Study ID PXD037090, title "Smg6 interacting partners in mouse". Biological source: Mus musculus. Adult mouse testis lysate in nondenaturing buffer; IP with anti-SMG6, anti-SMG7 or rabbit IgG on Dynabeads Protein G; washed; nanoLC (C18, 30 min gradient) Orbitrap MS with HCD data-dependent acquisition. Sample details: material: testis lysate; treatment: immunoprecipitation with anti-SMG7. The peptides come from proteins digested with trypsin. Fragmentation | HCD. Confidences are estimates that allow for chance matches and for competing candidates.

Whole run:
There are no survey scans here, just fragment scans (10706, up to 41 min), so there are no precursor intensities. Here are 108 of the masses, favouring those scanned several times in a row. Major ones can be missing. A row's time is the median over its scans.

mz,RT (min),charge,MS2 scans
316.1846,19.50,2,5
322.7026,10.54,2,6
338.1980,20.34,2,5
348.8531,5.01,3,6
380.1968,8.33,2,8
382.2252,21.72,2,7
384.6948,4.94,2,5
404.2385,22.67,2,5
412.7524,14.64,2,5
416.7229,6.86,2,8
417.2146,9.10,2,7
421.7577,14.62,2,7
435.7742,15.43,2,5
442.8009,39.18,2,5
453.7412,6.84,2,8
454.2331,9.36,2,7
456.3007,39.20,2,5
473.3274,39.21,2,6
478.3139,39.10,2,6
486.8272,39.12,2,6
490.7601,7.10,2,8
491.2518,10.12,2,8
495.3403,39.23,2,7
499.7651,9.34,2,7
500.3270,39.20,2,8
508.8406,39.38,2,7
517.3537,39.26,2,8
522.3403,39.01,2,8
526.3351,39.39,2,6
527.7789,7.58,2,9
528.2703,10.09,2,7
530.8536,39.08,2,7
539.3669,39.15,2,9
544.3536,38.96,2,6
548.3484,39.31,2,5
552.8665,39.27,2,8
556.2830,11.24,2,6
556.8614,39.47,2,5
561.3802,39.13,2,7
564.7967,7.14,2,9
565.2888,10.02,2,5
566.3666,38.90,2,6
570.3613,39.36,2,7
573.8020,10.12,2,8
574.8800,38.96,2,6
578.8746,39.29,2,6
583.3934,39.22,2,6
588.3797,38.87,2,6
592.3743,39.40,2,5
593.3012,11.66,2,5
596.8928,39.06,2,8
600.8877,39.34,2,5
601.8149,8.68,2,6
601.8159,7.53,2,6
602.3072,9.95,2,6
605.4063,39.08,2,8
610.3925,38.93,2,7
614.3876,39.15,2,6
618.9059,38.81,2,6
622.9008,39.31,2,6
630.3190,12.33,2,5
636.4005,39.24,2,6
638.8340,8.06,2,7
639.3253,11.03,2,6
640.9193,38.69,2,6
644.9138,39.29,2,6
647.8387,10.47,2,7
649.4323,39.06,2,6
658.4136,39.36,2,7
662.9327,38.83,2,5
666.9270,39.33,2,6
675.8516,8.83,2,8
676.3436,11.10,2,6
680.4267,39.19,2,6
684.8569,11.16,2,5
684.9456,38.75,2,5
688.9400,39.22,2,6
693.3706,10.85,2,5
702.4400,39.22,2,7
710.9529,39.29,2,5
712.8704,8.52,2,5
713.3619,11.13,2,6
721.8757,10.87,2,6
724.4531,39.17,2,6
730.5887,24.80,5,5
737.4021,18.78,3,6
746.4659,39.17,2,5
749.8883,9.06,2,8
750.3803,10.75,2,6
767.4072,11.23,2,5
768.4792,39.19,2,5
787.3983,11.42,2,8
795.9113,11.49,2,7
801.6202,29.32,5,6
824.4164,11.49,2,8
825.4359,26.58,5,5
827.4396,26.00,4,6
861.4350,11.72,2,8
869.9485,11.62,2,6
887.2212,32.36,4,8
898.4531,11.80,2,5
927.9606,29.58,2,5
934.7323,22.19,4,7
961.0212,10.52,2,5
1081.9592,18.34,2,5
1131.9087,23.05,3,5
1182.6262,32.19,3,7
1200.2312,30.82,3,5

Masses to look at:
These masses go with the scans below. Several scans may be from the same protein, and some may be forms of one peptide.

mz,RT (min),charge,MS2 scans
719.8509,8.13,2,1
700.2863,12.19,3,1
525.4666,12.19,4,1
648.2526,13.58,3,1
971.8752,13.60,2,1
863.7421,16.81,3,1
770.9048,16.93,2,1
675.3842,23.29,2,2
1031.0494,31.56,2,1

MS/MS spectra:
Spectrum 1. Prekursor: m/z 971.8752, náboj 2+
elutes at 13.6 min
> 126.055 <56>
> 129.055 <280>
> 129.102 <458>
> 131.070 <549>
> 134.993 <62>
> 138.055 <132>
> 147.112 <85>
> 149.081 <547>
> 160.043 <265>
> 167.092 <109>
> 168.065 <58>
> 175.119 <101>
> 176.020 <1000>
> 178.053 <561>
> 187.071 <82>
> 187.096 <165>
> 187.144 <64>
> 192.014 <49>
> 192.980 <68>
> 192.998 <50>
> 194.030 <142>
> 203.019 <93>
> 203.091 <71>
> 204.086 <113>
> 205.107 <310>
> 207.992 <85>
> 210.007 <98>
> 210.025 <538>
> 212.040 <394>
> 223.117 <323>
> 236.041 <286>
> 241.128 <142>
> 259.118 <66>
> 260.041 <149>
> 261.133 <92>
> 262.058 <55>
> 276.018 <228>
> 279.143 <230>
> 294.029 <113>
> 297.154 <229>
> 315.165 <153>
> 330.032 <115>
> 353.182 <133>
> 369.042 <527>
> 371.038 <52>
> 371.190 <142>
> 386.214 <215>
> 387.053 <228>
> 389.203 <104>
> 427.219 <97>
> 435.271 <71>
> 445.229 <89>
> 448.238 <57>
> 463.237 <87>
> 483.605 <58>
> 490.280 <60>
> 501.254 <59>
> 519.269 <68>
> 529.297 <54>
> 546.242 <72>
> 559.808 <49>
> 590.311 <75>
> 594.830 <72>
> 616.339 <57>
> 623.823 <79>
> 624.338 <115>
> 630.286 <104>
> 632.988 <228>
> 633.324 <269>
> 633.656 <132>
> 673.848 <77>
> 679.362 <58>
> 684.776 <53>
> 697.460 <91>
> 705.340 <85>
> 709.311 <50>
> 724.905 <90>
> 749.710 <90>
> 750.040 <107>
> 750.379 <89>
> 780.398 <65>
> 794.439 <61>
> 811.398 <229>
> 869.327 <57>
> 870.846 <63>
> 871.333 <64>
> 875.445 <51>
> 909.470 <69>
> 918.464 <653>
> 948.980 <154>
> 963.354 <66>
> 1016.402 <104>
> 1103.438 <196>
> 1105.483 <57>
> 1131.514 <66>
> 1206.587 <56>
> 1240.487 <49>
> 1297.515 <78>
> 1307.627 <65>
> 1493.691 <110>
Matched peaks:
| m/z | ion |
|---|---|
| 175.119 | y1+ +R |
| 386.214 | y4+ +PGG |
| 546.242 | y5+ +C(+57.02) |
| 709.311 | y6+ +Y |
| 869.327 | y7+ +C(+57.02) |
| 1016.402 | y8+ +F |
| 1103.438 | y9+ +S |
| 1240.487 | y10+ +H |
| 1297.515 | y11+ +G |
| 684.776 | y12++ +A |
| 870.846 | y16++ |
| 963.354 | precursor-NH3++ |
Leading candidate: SDAGEDAGHSFC(+57.02)YC(+57.02)PGGR
Conf.: highly likely, 90%

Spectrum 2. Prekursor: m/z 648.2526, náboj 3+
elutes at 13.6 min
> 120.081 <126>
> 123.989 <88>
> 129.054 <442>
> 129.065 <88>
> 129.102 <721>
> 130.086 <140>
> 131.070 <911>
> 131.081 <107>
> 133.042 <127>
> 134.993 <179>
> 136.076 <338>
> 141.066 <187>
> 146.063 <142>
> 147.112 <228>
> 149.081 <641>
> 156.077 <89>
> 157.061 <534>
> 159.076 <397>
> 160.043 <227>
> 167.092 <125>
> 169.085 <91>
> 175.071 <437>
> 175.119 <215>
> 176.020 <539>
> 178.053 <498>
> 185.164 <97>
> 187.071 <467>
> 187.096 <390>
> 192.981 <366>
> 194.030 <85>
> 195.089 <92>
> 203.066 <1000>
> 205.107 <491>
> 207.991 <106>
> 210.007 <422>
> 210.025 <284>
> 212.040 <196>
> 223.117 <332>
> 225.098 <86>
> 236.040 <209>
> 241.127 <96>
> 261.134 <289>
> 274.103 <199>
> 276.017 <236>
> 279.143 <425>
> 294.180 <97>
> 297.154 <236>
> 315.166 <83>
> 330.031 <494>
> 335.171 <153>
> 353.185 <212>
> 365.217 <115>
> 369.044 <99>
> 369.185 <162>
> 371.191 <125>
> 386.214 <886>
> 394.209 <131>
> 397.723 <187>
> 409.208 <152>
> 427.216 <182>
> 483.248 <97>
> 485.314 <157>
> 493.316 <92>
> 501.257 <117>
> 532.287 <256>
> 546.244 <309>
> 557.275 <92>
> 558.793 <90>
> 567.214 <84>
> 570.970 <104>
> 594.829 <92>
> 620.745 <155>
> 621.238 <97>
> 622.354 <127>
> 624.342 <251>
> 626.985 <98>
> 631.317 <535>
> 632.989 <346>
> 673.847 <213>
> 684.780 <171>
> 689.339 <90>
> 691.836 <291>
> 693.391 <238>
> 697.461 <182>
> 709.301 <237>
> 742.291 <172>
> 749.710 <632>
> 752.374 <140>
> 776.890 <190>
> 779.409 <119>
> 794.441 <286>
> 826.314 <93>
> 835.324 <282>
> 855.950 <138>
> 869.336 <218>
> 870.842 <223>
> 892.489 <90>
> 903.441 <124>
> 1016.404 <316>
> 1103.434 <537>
Same neutral mass as scan 1, in a different charge state and at about the same time. Recurring here: scan 1's y4+, y5+, y6+, y7+, y8+, y9+, y12++ and y16++.
Matched peaks:
| m/z | ion |
|---|---|
| 175.119 | y1+ +R |
| 386.214 | y4+ +PGG |
| 546.244 | y5+ +C(+57.02) |
| 709.301 | y6+ +Y |
| 869.336 | y7+ +C(+57.02) |
| 1016.404 | y8+ +F |
| 1103.434 | y9+ +S |
| 620.745 | y10++ +H |
| 684.780 | y12++ +AG |
| 742.291 | y13++ +D |
| 835.324 | y15++ +GE |
| 870.842 | y16++ +A |
| 203.066 | b2+ +SD |
| 274.103 | b3+ +A |
| 369.185 | y4-NH3+ |
| 826.314 | y15-H2O++ |
| 175.071 | a2+ |
| 120.081 | Imm-F |
| 133.042 | Imm-C(cam) |
| 136.076 | Imm-Y |
Leading candidate: SDAGEDAGHSFC(+57.02)YC(+57.02)PGGR
Conf.: almost certain, 99%

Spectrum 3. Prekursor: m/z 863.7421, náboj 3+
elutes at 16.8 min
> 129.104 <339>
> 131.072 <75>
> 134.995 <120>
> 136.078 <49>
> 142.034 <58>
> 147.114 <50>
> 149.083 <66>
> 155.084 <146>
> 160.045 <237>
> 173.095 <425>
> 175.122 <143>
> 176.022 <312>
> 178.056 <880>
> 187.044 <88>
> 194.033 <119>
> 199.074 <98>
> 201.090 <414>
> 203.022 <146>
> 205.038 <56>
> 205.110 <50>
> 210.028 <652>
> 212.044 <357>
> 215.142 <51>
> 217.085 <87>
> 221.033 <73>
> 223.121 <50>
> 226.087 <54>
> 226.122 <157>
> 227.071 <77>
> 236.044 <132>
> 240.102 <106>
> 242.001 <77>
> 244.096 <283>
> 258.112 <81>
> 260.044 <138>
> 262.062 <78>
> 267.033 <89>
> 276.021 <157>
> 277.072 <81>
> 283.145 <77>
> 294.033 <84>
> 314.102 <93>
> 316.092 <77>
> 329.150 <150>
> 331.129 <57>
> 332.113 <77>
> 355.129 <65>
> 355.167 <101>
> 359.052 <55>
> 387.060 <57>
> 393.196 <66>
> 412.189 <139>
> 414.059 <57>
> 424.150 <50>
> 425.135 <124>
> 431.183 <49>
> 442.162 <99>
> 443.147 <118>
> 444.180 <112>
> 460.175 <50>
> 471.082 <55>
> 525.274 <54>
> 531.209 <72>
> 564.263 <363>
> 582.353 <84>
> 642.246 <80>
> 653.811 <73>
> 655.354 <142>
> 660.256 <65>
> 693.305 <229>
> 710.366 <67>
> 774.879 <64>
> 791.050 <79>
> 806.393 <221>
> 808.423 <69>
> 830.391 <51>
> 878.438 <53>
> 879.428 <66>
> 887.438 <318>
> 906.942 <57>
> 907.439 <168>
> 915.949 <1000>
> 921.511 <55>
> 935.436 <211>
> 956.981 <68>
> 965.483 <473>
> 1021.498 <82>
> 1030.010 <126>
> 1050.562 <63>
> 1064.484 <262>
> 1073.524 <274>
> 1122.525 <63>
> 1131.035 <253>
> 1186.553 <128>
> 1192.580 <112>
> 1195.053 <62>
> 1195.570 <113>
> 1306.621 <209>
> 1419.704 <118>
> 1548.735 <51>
Matched peaks:
| m/z | ion |
|---|---|
| 175.122 | y1+ +R |
| 393.196 | y3+ +SM |
| 564.263 | y5+ +GN |
| 693.305 | y6+ +E |
| 806.393 | y7+ +L |
| 935.436 | y8+ +E |
| 1064.484 | y9+ +E |
| 1192.580 | y10+ +K |
| 1306.621 | y11+ +N |
| 653.811 | y11++ |
| 1419.704 | y12+ +I |
| 774.879 | y13++ +E |
| 887.438 | y15++ +PQ |
| 915.949 | y16++ +G |
| 965.483 | y17++ +V |
| 1030.010 | y18++ +E |
| 1073.524 | y19++ +S |
| 1131.035 | y20++ +D |
| 201.090 | b2+ +AE |
| 329.150 | b3+ +Q |
| 444.180 | b4+ +D |
| 531.209 | b5+ +S |
| 660.256 | b6+ +E |
| 830.391 | y14-NH3++ |
| 878.438 | y15-H2O++ |
| 906.942 | y16-H2O++ |
| 907.439 | y16-NH3++ |
| 1021.498 | y18-NH3++ |
| 1122.525 | y20-NH3++ |
| 1186.553 | y21-NH3++ |
| 642.246 | b6-H2O+ |
| 173.095 | a2+ |
| 155.084 | internal-GP |
| 199.074 | internal-SE-H2O |
| 217.085 | internal-SE |
| 226.122 | internal-PQ |
| 240.102 | internal-EQ-H2O |
| 244.096 | internal-QD |
| 258.112 | internal-EQ |
| 283.145 | internal-GPQ |
| 314.102 | internal-DSE-H2O |
| 331.129 | internal-QDS |
| 332.113 | internal-DSE |
| 355.167 | internal-PQE |
| 412.189 | internal-GPQE |
| 431.183 | internal-DSEV |
| 460.175 | internal-EQDS |
Leading candidate: AEQDSEVGPQEINKEELEGNSMR
Conf.: highly likely, 90%

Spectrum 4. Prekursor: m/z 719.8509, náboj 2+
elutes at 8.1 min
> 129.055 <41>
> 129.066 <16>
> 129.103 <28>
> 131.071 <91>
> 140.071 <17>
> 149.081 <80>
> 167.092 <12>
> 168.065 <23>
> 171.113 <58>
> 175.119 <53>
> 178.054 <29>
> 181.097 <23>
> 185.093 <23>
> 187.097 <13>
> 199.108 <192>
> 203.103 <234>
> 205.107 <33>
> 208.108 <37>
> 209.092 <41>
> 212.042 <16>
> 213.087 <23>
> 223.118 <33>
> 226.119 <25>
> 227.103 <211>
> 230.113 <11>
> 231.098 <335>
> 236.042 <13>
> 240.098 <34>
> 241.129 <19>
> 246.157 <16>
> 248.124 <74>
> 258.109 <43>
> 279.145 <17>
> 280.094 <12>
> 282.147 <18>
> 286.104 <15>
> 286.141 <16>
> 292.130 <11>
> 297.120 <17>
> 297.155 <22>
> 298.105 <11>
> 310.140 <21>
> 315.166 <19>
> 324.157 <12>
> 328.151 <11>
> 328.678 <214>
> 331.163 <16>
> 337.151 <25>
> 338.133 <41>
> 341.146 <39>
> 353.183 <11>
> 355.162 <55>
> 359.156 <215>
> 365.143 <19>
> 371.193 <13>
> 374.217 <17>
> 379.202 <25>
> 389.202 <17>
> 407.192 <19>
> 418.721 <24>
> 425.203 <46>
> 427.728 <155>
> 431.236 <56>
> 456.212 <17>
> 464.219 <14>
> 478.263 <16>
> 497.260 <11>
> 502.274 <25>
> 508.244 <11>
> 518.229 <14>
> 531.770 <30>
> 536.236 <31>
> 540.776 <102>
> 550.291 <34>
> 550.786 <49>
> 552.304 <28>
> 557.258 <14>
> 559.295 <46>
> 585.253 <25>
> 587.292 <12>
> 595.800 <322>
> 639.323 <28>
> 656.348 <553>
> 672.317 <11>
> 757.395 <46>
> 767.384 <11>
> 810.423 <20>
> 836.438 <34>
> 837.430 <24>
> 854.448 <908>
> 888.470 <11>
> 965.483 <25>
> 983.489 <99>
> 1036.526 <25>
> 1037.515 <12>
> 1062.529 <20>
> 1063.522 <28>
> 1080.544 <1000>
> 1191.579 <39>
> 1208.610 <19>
Matched peaks:
| m/z | ion |
|---|---|
| 175.119 | y1+ +R |
| 246.157 | y2+ +A |
| 374.217 | y4+ +GA |
| 431.236 | y5+ +G |
| 502.274 | y6+ +A |
| 559.295 | y7+ +G |
| 656.348 | y8+ +P |
| 328.678 | y8++ |
| 757.395 | y9+ +T |
| 379.202 | y9++ |
| 854.448 | y10+ +P |
| 427.728 | y10++ |
| 983.489 | y11+ +E |
| 1080.544 | y12+ +P |
| 540.776 | y12++ |
| 1208.610 | y13+ +Q |
| 231.098 | b2+ +TE |
| 359.156 | b3+ +Q |
| 456.212 | b4+ +P |
| 585.253 | b5+ +E |
| 639.323 | y8-NH3+ |
| 836.438 | y10-H2O+ |
| 837.430 | y10-NH3+ |
| 418.721 | y10-H2O++ |
| 965.483 | y11-H2O+ |
| 1062.529 | y12-H2O+ |
| 1063.522 | y12-NH3+ |
| 531.770 | y12-H2O++ |
| 1191.579 | y13-NH3+ |
| 595.800 | y13-H2O++ |
| 213.087 | b2-H2O+ |
| 341.146 | b3-H2O+ |
| 203.103 | a2+ |
| 331.163 | a3+ |
| 557.258 | a5+ |
| 129.066 | internal-GA |
| 171.113 | internal-PT-CO |
| 181.097 | internal-PT-H2O |
| 199.108 | internal-PT |
| 209.092 | internal-PE-H2O |
| 226.119 | internal-QP |
| 227.103 | internal-PE |
| 230.113 | internal-EQ-CO |
| 240.098 | internal-EQ-H2O |
| 258.109 | internal-EQ |
| 310.140 | internal-EPT-H2O |
| 324.157 | internal-PEP |
| 328.151 | internal-EPT |
| 337.151 | internal-EQP-H2O |
| 353.183 | internal-PTPG |
| 355.162 | internal-EQP |
| 425.203 | internal-PEPT |
Leading candidate: TEQPEPTPGAGGAAR
Conf.: almost certain, 99%

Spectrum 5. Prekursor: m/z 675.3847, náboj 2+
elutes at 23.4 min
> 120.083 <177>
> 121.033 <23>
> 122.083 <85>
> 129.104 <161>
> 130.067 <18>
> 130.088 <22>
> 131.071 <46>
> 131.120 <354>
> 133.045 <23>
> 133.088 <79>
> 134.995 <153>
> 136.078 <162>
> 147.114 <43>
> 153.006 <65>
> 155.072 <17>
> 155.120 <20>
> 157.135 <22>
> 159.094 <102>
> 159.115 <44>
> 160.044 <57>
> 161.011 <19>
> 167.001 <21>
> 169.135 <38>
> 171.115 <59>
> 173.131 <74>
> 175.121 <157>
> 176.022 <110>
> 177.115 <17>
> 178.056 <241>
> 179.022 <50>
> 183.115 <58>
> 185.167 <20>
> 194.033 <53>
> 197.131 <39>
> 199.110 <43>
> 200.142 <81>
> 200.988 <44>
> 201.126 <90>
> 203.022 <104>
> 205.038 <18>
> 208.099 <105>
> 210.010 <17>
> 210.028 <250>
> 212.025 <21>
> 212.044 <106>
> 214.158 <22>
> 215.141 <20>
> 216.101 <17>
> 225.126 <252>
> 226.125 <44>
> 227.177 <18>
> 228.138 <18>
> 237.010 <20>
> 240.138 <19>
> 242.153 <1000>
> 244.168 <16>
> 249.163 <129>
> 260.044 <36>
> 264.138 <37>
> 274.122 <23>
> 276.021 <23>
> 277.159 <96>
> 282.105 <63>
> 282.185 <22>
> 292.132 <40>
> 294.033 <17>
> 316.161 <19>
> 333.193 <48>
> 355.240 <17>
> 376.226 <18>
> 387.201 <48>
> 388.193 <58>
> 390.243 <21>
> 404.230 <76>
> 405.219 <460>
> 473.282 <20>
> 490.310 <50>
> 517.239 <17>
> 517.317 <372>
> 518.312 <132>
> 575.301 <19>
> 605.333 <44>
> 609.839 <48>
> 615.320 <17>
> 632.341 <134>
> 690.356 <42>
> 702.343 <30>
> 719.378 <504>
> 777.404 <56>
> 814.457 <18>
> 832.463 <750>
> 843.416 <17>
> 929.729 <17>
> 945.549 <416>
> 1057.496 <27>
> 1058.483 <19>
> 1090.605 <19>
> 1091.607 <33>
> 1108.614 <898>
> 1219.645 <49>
Matched peaks:
| m/z | ion |
|---|---|
| 175.121 | y1+ +R |
| 333.193 | y3+ +SA |
| 404.230 | y4+ +A |
| 517.317 | y5+ +L |
| 632.341 | y6+ +D |
| 719.378 | y7+ +S |
| 832.463 | y8+ +I |
| 945.549 | y9+ +I |
| 473.282 | y9++ |
| 1108.614 | y10+ +Y |
| 242.153 | b2+ +LQ |
| 405.219 | b3+ +Y |
| 615.320 | y6-NH3+ |
| 814.457 | y8-H2O+ |
| 1090.605 | y10-H2O+ |
| 1219.645 | y11-NH3+ |
| 609.839 | y11-H2O++ |
| 225.126 | b2-NH3+ |
| 388.193 | b3-NH3+ |
| 214.158 | a2+ |
| 173.131 | internal-IS-CO |
| 183.115 | internal-IS-H2O |
| 201.126 | internal-IS |
| 227.177 | internal-II |
| 249.163 | internal-YI-CO |
| 264.138 | internal-QY-CO |
| 277.159 | internal-YI |
| 292.132 | internal-QY |
| 390.243 | internal-YII |
| 136.078 | Imm-Y |
Leading candidate: LQYIISDLASAR
Conf.: highly likely, 90%

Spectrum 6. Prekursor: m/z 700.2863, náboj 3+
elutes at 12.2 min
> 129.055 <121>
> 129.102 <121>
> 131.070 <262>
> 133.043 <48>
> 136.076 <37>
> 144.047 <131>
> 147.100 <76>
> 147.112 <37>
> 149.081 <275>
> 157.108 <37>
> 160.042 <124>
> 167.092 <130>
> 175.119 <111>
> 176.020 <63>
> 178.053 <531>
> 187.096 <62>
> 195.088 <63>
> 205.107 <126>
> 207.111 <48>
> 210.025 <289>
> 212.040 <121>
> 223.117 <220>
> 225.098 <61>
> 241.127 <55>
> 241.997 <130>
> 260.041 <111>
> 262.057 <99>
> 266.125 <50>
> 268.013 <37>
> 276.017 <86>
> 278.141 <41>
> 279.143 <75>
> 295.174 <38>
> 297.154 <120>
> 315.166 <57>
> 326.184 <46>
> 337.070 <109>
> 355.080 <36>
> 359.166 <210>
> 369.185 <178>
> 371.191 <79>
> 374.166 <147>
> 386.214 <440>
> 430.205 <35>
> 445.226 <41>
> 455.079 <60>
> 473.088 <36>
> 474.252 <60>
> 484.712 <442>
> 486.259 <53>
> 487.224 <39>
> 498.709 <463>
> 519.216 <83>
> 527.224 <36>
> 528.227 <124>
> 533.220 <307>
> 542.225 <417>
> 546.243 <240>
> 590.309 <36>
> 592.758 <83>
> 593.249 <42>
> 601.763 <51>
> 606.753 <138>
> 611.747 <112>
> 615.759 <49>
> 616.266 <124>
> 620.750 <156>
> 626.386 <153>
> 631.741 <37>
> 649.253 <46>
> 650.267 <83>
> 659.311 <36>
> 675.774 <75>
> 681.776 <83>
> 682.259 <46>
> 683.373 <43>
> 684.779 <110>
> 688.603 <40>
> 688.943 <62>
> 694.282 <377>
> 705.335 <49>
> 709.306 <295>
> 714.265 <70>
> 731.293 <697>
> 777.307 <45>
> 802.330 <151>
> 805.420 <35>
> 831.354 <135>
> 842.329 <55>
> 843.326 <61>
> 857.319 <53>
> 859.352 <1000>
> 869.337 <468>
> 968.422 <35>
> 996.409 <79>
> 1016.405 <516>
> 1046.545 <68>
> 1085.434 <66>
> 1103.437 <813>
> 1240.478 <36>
Against scan 2, this peptide measures about 156.10 Da heavier. The peaks in common include that scan's y4+, y5+, y6+, y7+, y8+, y9+, y10++ and y12++. Moved by the same mass: scan 2's b2+ to 359.166 (b3+ here), b3+ to 430.205 (b4+ here).
Matched peaks:
| m/z | ion |
|---|---|
| 175.119 | y1+ +R |
| 386.214 | y4+ +PGG |
| 546.243 | y5+ +C(+57.02) |
| 709.306 | y6+ +Y |
| 869.337 | y7+ +C(+57.02) |
| 1016.405 | y8+ +F |
| 1103.437 | y9+ +S |
| 620.750 | y10++ +H |
| 684.779 | y12++ +AG |
| 359.166 | b3+ +RSD |
| 430.205 | b4+ +A |
| 487.224 | b5+ +G |
| 616.266 | b6+ +E |
| 731.293 | b7+ +D |
| 802.330 | b8+ +A |
| 859.352 | b9+ +G |
| 996.409 | b10+ +H |
| 498.709 | b10++ |
| 542.225 | b11++ +S |
| 615.759 | b12++ +F |
| 777.307 | b14++ +C(+57.02)Y |
| 857.319 | b15++ +C(+57.02) |
| 157.108 | y1-H2O+ |
| 369.185 | y4-NH3+ |
| 1085.434 | y9-H2O+ |
| 611.747 | y10-H2O++ |
| 675.774 | y12-H2O++ |
| 714.265 | b7-NH3+ |
| 842.329 | b9-NH3+ |
| 533.220 | b11-H2O++ |
| 606.753 | b12-H2O++ |
| 831.354 | a9+ |
| 694.282 | precursor-H2O+++ |
| 167.092 | internal-GH-CO |
| 195.088 | internal-GH |
| 225.098 | internal-HS |
| 266.125 | internal-AGH |
| 133.043 | Imm-C(cam) |
| 136.076 | Imm-Y |
Leading candidate: RSDAGEDAGHSFC(+57.02)YC(+57.02)PGGR
Conf.: almost certain, 99%

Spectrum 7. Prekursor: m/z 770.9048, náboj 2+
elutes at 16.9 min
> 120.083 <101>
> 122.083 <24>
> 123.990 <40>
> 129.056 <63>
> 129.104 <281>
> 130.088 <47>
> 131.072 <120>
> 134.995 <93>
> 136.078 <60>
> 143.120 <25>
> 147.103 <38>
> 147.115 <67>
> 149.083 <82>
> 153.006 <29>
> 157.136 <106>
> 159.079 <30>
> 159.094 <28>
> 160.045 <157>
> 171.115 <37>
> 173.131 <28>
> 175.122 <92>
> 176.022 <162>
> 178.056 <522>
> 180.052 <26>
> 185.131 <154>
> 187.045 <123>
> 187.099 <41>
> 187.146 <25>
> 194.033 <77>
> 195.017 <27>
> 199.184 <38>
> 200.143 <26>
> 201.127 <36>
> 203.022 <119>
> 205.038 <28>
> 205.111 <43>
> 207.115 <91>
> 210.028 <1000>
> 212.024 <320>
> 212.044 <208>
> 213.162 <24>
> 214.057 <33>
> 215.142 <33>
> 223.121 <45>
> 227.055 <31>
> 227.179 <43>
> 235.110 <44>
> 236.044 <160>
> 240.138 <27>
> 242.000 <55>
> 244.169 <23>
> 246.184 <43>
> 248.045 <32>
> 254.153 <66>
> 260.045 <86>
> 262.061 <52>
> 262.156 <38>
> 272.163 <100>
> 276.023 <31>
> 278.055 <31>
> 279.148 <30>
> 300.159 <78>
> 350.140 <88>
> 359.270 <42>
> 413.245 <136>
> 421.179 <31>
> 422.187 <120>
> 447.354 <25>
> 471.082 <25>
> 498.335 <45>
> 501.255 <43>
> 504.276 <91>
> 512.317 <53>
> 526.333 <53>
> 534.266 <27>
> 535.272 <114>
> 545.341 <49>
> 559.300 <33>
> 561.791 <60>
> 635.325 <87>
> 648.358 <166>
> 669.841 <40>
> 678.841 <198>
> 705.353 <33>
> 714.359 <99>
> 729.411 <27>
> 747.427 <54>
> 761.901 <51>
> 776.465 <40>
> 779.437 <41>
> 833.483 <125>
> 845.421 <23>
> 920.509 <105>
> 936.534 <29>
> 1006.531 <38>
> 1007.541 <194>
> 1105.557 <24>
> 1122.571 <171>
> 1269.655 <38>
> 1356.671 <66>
Matched peaks:
| m/z | ion |
|---|---|
| 175.122 | y1+ +R |
| 262.156 | y2+ +S |
| 422.187 | y3+ +C(+57.02) |
| 535.272 | y4+ +I |
| 648.358 | y5+ +L |
| 833.483 | y7+ +GK |
| 920.509 | y8+ +S |
| 1007.541 | y9+ +S |
| 504.276 | y9++ |
| 1122.571 | y10+ +D |
| 561.791 | y10++ |
| 1269.655 | y11+ +F |
| 635.325 | y11++ |
| 1356.671 | y12+ +S |
| 678.841 | y12++ |
| 714.359 | y13++ +A |
| 185.131 | b2+ +LA |
| 272.163 | b3+ +S |
| 534.266 | b5+ +FD |
| 1006.531 | b10+ |
| 1105.557 | y10-NH3+ |
| 669.841 | y12-H2O++ |
| 705.353 | y13-H2O++ |
| 254.153 | b3-H2O+ |
| 157.136 | a2+ |
| 244.169 | a3+ |
| 761.901 | precursor-H2O++ |
| 350.140 | internal-SFD |
| 421.179 | internal-ASFD |
| 120.083 | Imm-F |
Leading candidate: LASFDSSGKLIC(+57.02)SR
Conf.: highly likely, 90%

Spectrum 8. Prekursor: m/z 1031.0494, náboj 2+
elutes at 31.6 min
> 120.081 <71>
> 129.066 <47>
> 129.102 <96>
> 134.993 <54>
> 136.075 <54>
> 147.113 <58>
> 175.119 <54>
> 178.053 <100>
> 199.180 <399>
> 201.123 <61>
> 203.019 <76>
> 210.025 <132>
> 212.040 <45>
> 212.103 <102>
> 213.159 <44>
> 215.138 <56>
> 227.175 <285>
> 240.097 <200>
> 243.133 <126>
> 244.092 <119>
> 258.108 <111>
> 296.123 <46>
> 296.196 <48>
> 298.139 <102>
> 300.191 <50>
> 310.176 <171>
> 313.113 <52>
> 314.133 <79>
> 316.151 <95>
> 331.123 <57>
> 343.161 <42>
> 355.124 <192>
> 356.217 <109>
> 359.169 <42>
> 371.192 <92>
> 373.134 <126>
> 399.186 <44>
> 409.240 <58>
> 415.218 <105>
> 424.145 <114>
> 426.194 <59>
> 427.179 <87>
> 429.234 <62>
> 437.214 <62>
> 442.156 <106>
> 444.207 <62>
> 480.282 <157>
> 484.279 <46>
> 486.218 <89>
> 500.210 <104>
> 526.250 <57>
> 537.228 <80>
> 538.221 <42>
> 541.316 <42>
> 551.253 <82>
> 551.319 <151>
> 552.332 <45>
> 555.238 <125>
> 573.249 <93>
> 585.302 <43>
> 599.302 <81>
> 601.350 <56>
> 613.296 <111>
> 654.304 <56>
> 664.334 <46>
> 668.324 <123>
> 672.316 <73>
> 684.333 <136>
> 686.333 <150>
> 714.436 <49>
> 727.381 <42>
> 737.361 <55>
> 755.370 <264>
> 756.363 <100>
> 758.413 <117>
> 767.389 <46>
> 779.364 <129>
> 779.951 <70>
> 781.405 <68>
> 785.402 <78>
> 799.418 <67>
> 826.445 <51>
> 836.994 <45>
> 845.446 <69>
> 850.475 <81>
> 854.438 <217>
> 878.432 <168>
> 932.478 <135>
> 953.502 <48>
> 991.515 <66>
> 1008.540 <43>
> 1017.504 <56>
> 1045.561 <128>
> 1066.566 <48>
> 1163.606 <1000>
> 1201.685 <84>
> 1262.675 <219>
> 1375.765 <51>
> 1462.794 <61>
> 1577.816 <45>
Matched peaks:
| m/z | ion |
|---|---|
| 147.113 | y1+ +K |
| 310.176 | y2+ +Y |
| 409.240 | y3+ +V |
| 480.282 | y4+ +A |
| 551.319 | y5+ +A |
| 850.475 | y7+ +WL |
| 1066.566 | y9+ +SE |
| 1163.606 | y10+ +P |
| 1262.675 | y11+ +V |
| 1375.765 | y12+ +L |
| 1462.794 | y13+ +S |
| 1577.816 | y14+ +D |
| 227.175 | b2+ +II |
| 356.217 | b3+ +E |
| 484.279 | b4+ +Q |
| 599.302 | b5+ +D |
| 686.333 | b6+ +S |
| 799.418 | b7+ +L |
| 129.102 | y1-H2O+ |
| 668.324 | b6-H2O+ |
| 781.405 | b7-H2O+ |
| 199.180 | a2+ |
| 296.123 | internal-PSE-H2O |
| 298.139 | internal-DSL-H2O |
| 300.191 | internal-SLV |
| 313.113 | internal-QDS-H2O |
| 314.133 | internal-PSE |
| 316.151 | internal-DSL |
| 331.123 | internal-QDS |
| 355.124 | internal-EQD-H2O |
| 371.192 | internal-IEQ |
| 373.134 | internal-EQD |
| 415.218 | internal-DSLV |
| 444.207 | internal-QDSL |
| 486.218 | internal-IEQD |
| 500.210 | internal-PSEW |
| 613.296 | internal-PSEWL |
| 684.333 | internal-PSEWLA |
| 136.075 | Imm-Y |
Leading candidate: IIEQDSLVPSEWLAAVYK
Conf.: almost certain, 99%

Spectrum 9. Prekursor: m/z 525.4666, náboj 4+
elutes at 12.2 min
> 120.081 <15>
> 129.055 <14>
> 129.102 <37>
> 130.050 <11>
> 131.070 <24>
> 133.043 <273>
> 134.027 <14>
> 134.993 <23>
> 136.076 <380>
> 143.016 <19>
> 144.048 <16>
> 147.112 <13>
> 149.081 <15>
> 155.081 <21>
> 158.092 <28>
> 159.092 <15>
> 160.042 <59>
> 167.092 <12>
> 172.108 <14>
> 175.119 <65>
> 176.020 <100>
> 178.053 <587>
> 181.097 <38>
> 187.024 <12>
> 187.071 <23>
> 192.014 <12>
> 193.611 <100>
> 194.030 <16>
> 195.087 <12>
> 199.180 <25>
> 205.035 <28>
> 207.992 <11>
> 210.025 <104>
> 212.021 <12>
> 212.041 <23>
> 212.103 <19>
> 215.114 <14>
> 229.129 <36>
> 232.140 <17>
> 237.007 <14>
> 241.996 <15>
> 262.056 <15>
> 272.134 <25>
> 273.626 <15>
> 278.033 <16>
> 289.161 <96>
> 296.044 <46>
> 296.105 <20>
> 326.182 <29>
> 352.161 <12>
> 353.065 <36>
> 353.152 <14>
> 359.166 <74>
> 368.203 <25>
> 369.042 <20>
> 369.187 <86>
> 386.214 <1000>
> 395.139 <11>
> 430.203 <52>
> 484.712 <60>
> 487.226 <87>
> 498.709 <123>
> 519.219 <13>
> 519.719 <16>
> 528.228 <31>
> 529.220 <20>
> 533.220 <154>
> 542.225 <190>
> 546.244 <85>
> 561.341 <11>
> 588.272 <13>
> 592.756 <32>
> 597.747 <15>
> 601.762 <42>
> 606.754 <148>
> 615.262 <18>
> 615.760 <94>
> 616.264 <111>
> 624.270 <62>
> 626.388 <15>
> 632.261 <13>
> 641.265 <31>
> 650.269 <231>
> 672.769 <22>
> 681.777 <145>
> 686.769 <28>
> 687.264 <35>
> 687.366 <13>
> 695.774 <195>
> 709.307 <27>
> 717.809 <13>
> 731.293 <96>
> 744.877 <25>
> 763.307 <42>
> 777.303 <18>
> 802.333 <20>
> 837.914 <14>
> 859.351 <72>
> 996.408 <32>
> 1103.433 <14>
The same neutral mass as scan 6, at another charge and at about the same time. Recurring here: that scan's b11++, b12++, b14++, y1+, y4+, y5+, y6+ and y9+.
Matched peaks:
| m/z | ion |
|---|---|
| 175.119 | y1+ +R |
| 232.140 | y2+ +G |
| 289.161 | y3+ +G |
| 386.214 | y4+ +P |
| 193.611 | y4++ |
| 546.244 | y5+ +C(+57.02) |
| 273.626 | y5++ |
| 709.307 | y6+ +Y |
| 1103.433 | y9+ +SFC(+57.02) |
| 359.166 | b3+ +RSD |
| 430.203 | b4+ +A |
| 487.226 | b5+ +G |
| 616.264 | b6+ +E |
| 731.293 | b7+ +D |
| 802.333 | b8+ +A |
| 859.351 | b9+ +G |
| 996.408 | b10+ +H |
| 498.709 | b10++ |
| 542.225 | b11++ +S |
| 615.760 | b12++ +F |
| 695.774 | b13++ +C(+57.02) |
| 777.303 | b14++ +Y |
| 158.092 | y1-NH3+ |
| 215.114 | y2-NH3+ |
| 272.134 | y3-NH3+ |
| 368.203 | y4-H2O+ |
| 369.187 | y4-NH3+ |
| 529.220 | y5-NH3+ |
| 533.220 | b11-H2O++ |
| 606.754 | b12-H2O++ |
| 686.769 | b13-H2O++ |
| 687.264 | b13-NH3++ |
| 588.272 | a6+ |
| 155.081 | internal-PG |
| 167.092 | internal-GH-CO |
| 187.071 | internal-DA |
| 195.087 | internal-GH |
| 212.103 | internal-PGG |
| 395.139 | internal-SFC(+57.02) |
| 120.081 | Imm-F |
| 133.043 | Imm-C(cam) |
| 136.076 | Imm-Y |
Leading candidate: RSDAGEDAGHSFC(+57.02)YC(+57.02)PGGR
Conf.: almost certain, 99%

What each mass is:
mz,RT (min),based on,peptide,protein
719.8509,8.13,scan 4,TEQPEPTPGAGGAAR,Gmcl1
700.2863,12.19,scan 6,RSDAGEDAGHSFC(+57.02)YC(+57.02)PGGR,Gmcl1
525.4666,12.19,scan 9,RSDAGEDAGHSFC(+57.02)YC(+57.02)PGGR,Gmcl1
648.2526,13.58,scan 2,SDAGEDAGHSFC(+57.02)YC(+57.02)PGGR,Gmcl1
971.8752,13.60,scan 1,SDAGEDAGHSFC(+57.02)YC(+57.02)PGGR,Gmcl1
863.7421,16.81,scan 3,AEQDSEVGPQEINKEELEGNSMR,Gmcl1
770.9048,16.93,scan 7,LASFDSSGKLIC(+57.02)SR,Gmcl1
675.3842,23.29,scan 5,LQYIISDLASAR,Gmcl1
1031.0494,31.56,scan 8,IIEQDSLVPSEWLAAVYK,Gmcl1

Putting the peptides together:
- Scans 1, 2, 3, 4, 5, 6, 7, 8 and 9: 7 peptides of Germ cell-less protein-like 1 (Gmcl1, Q920G9). These scans cover residues 15-48, 334-363, 372-394 and 456-469 of its 524 residues.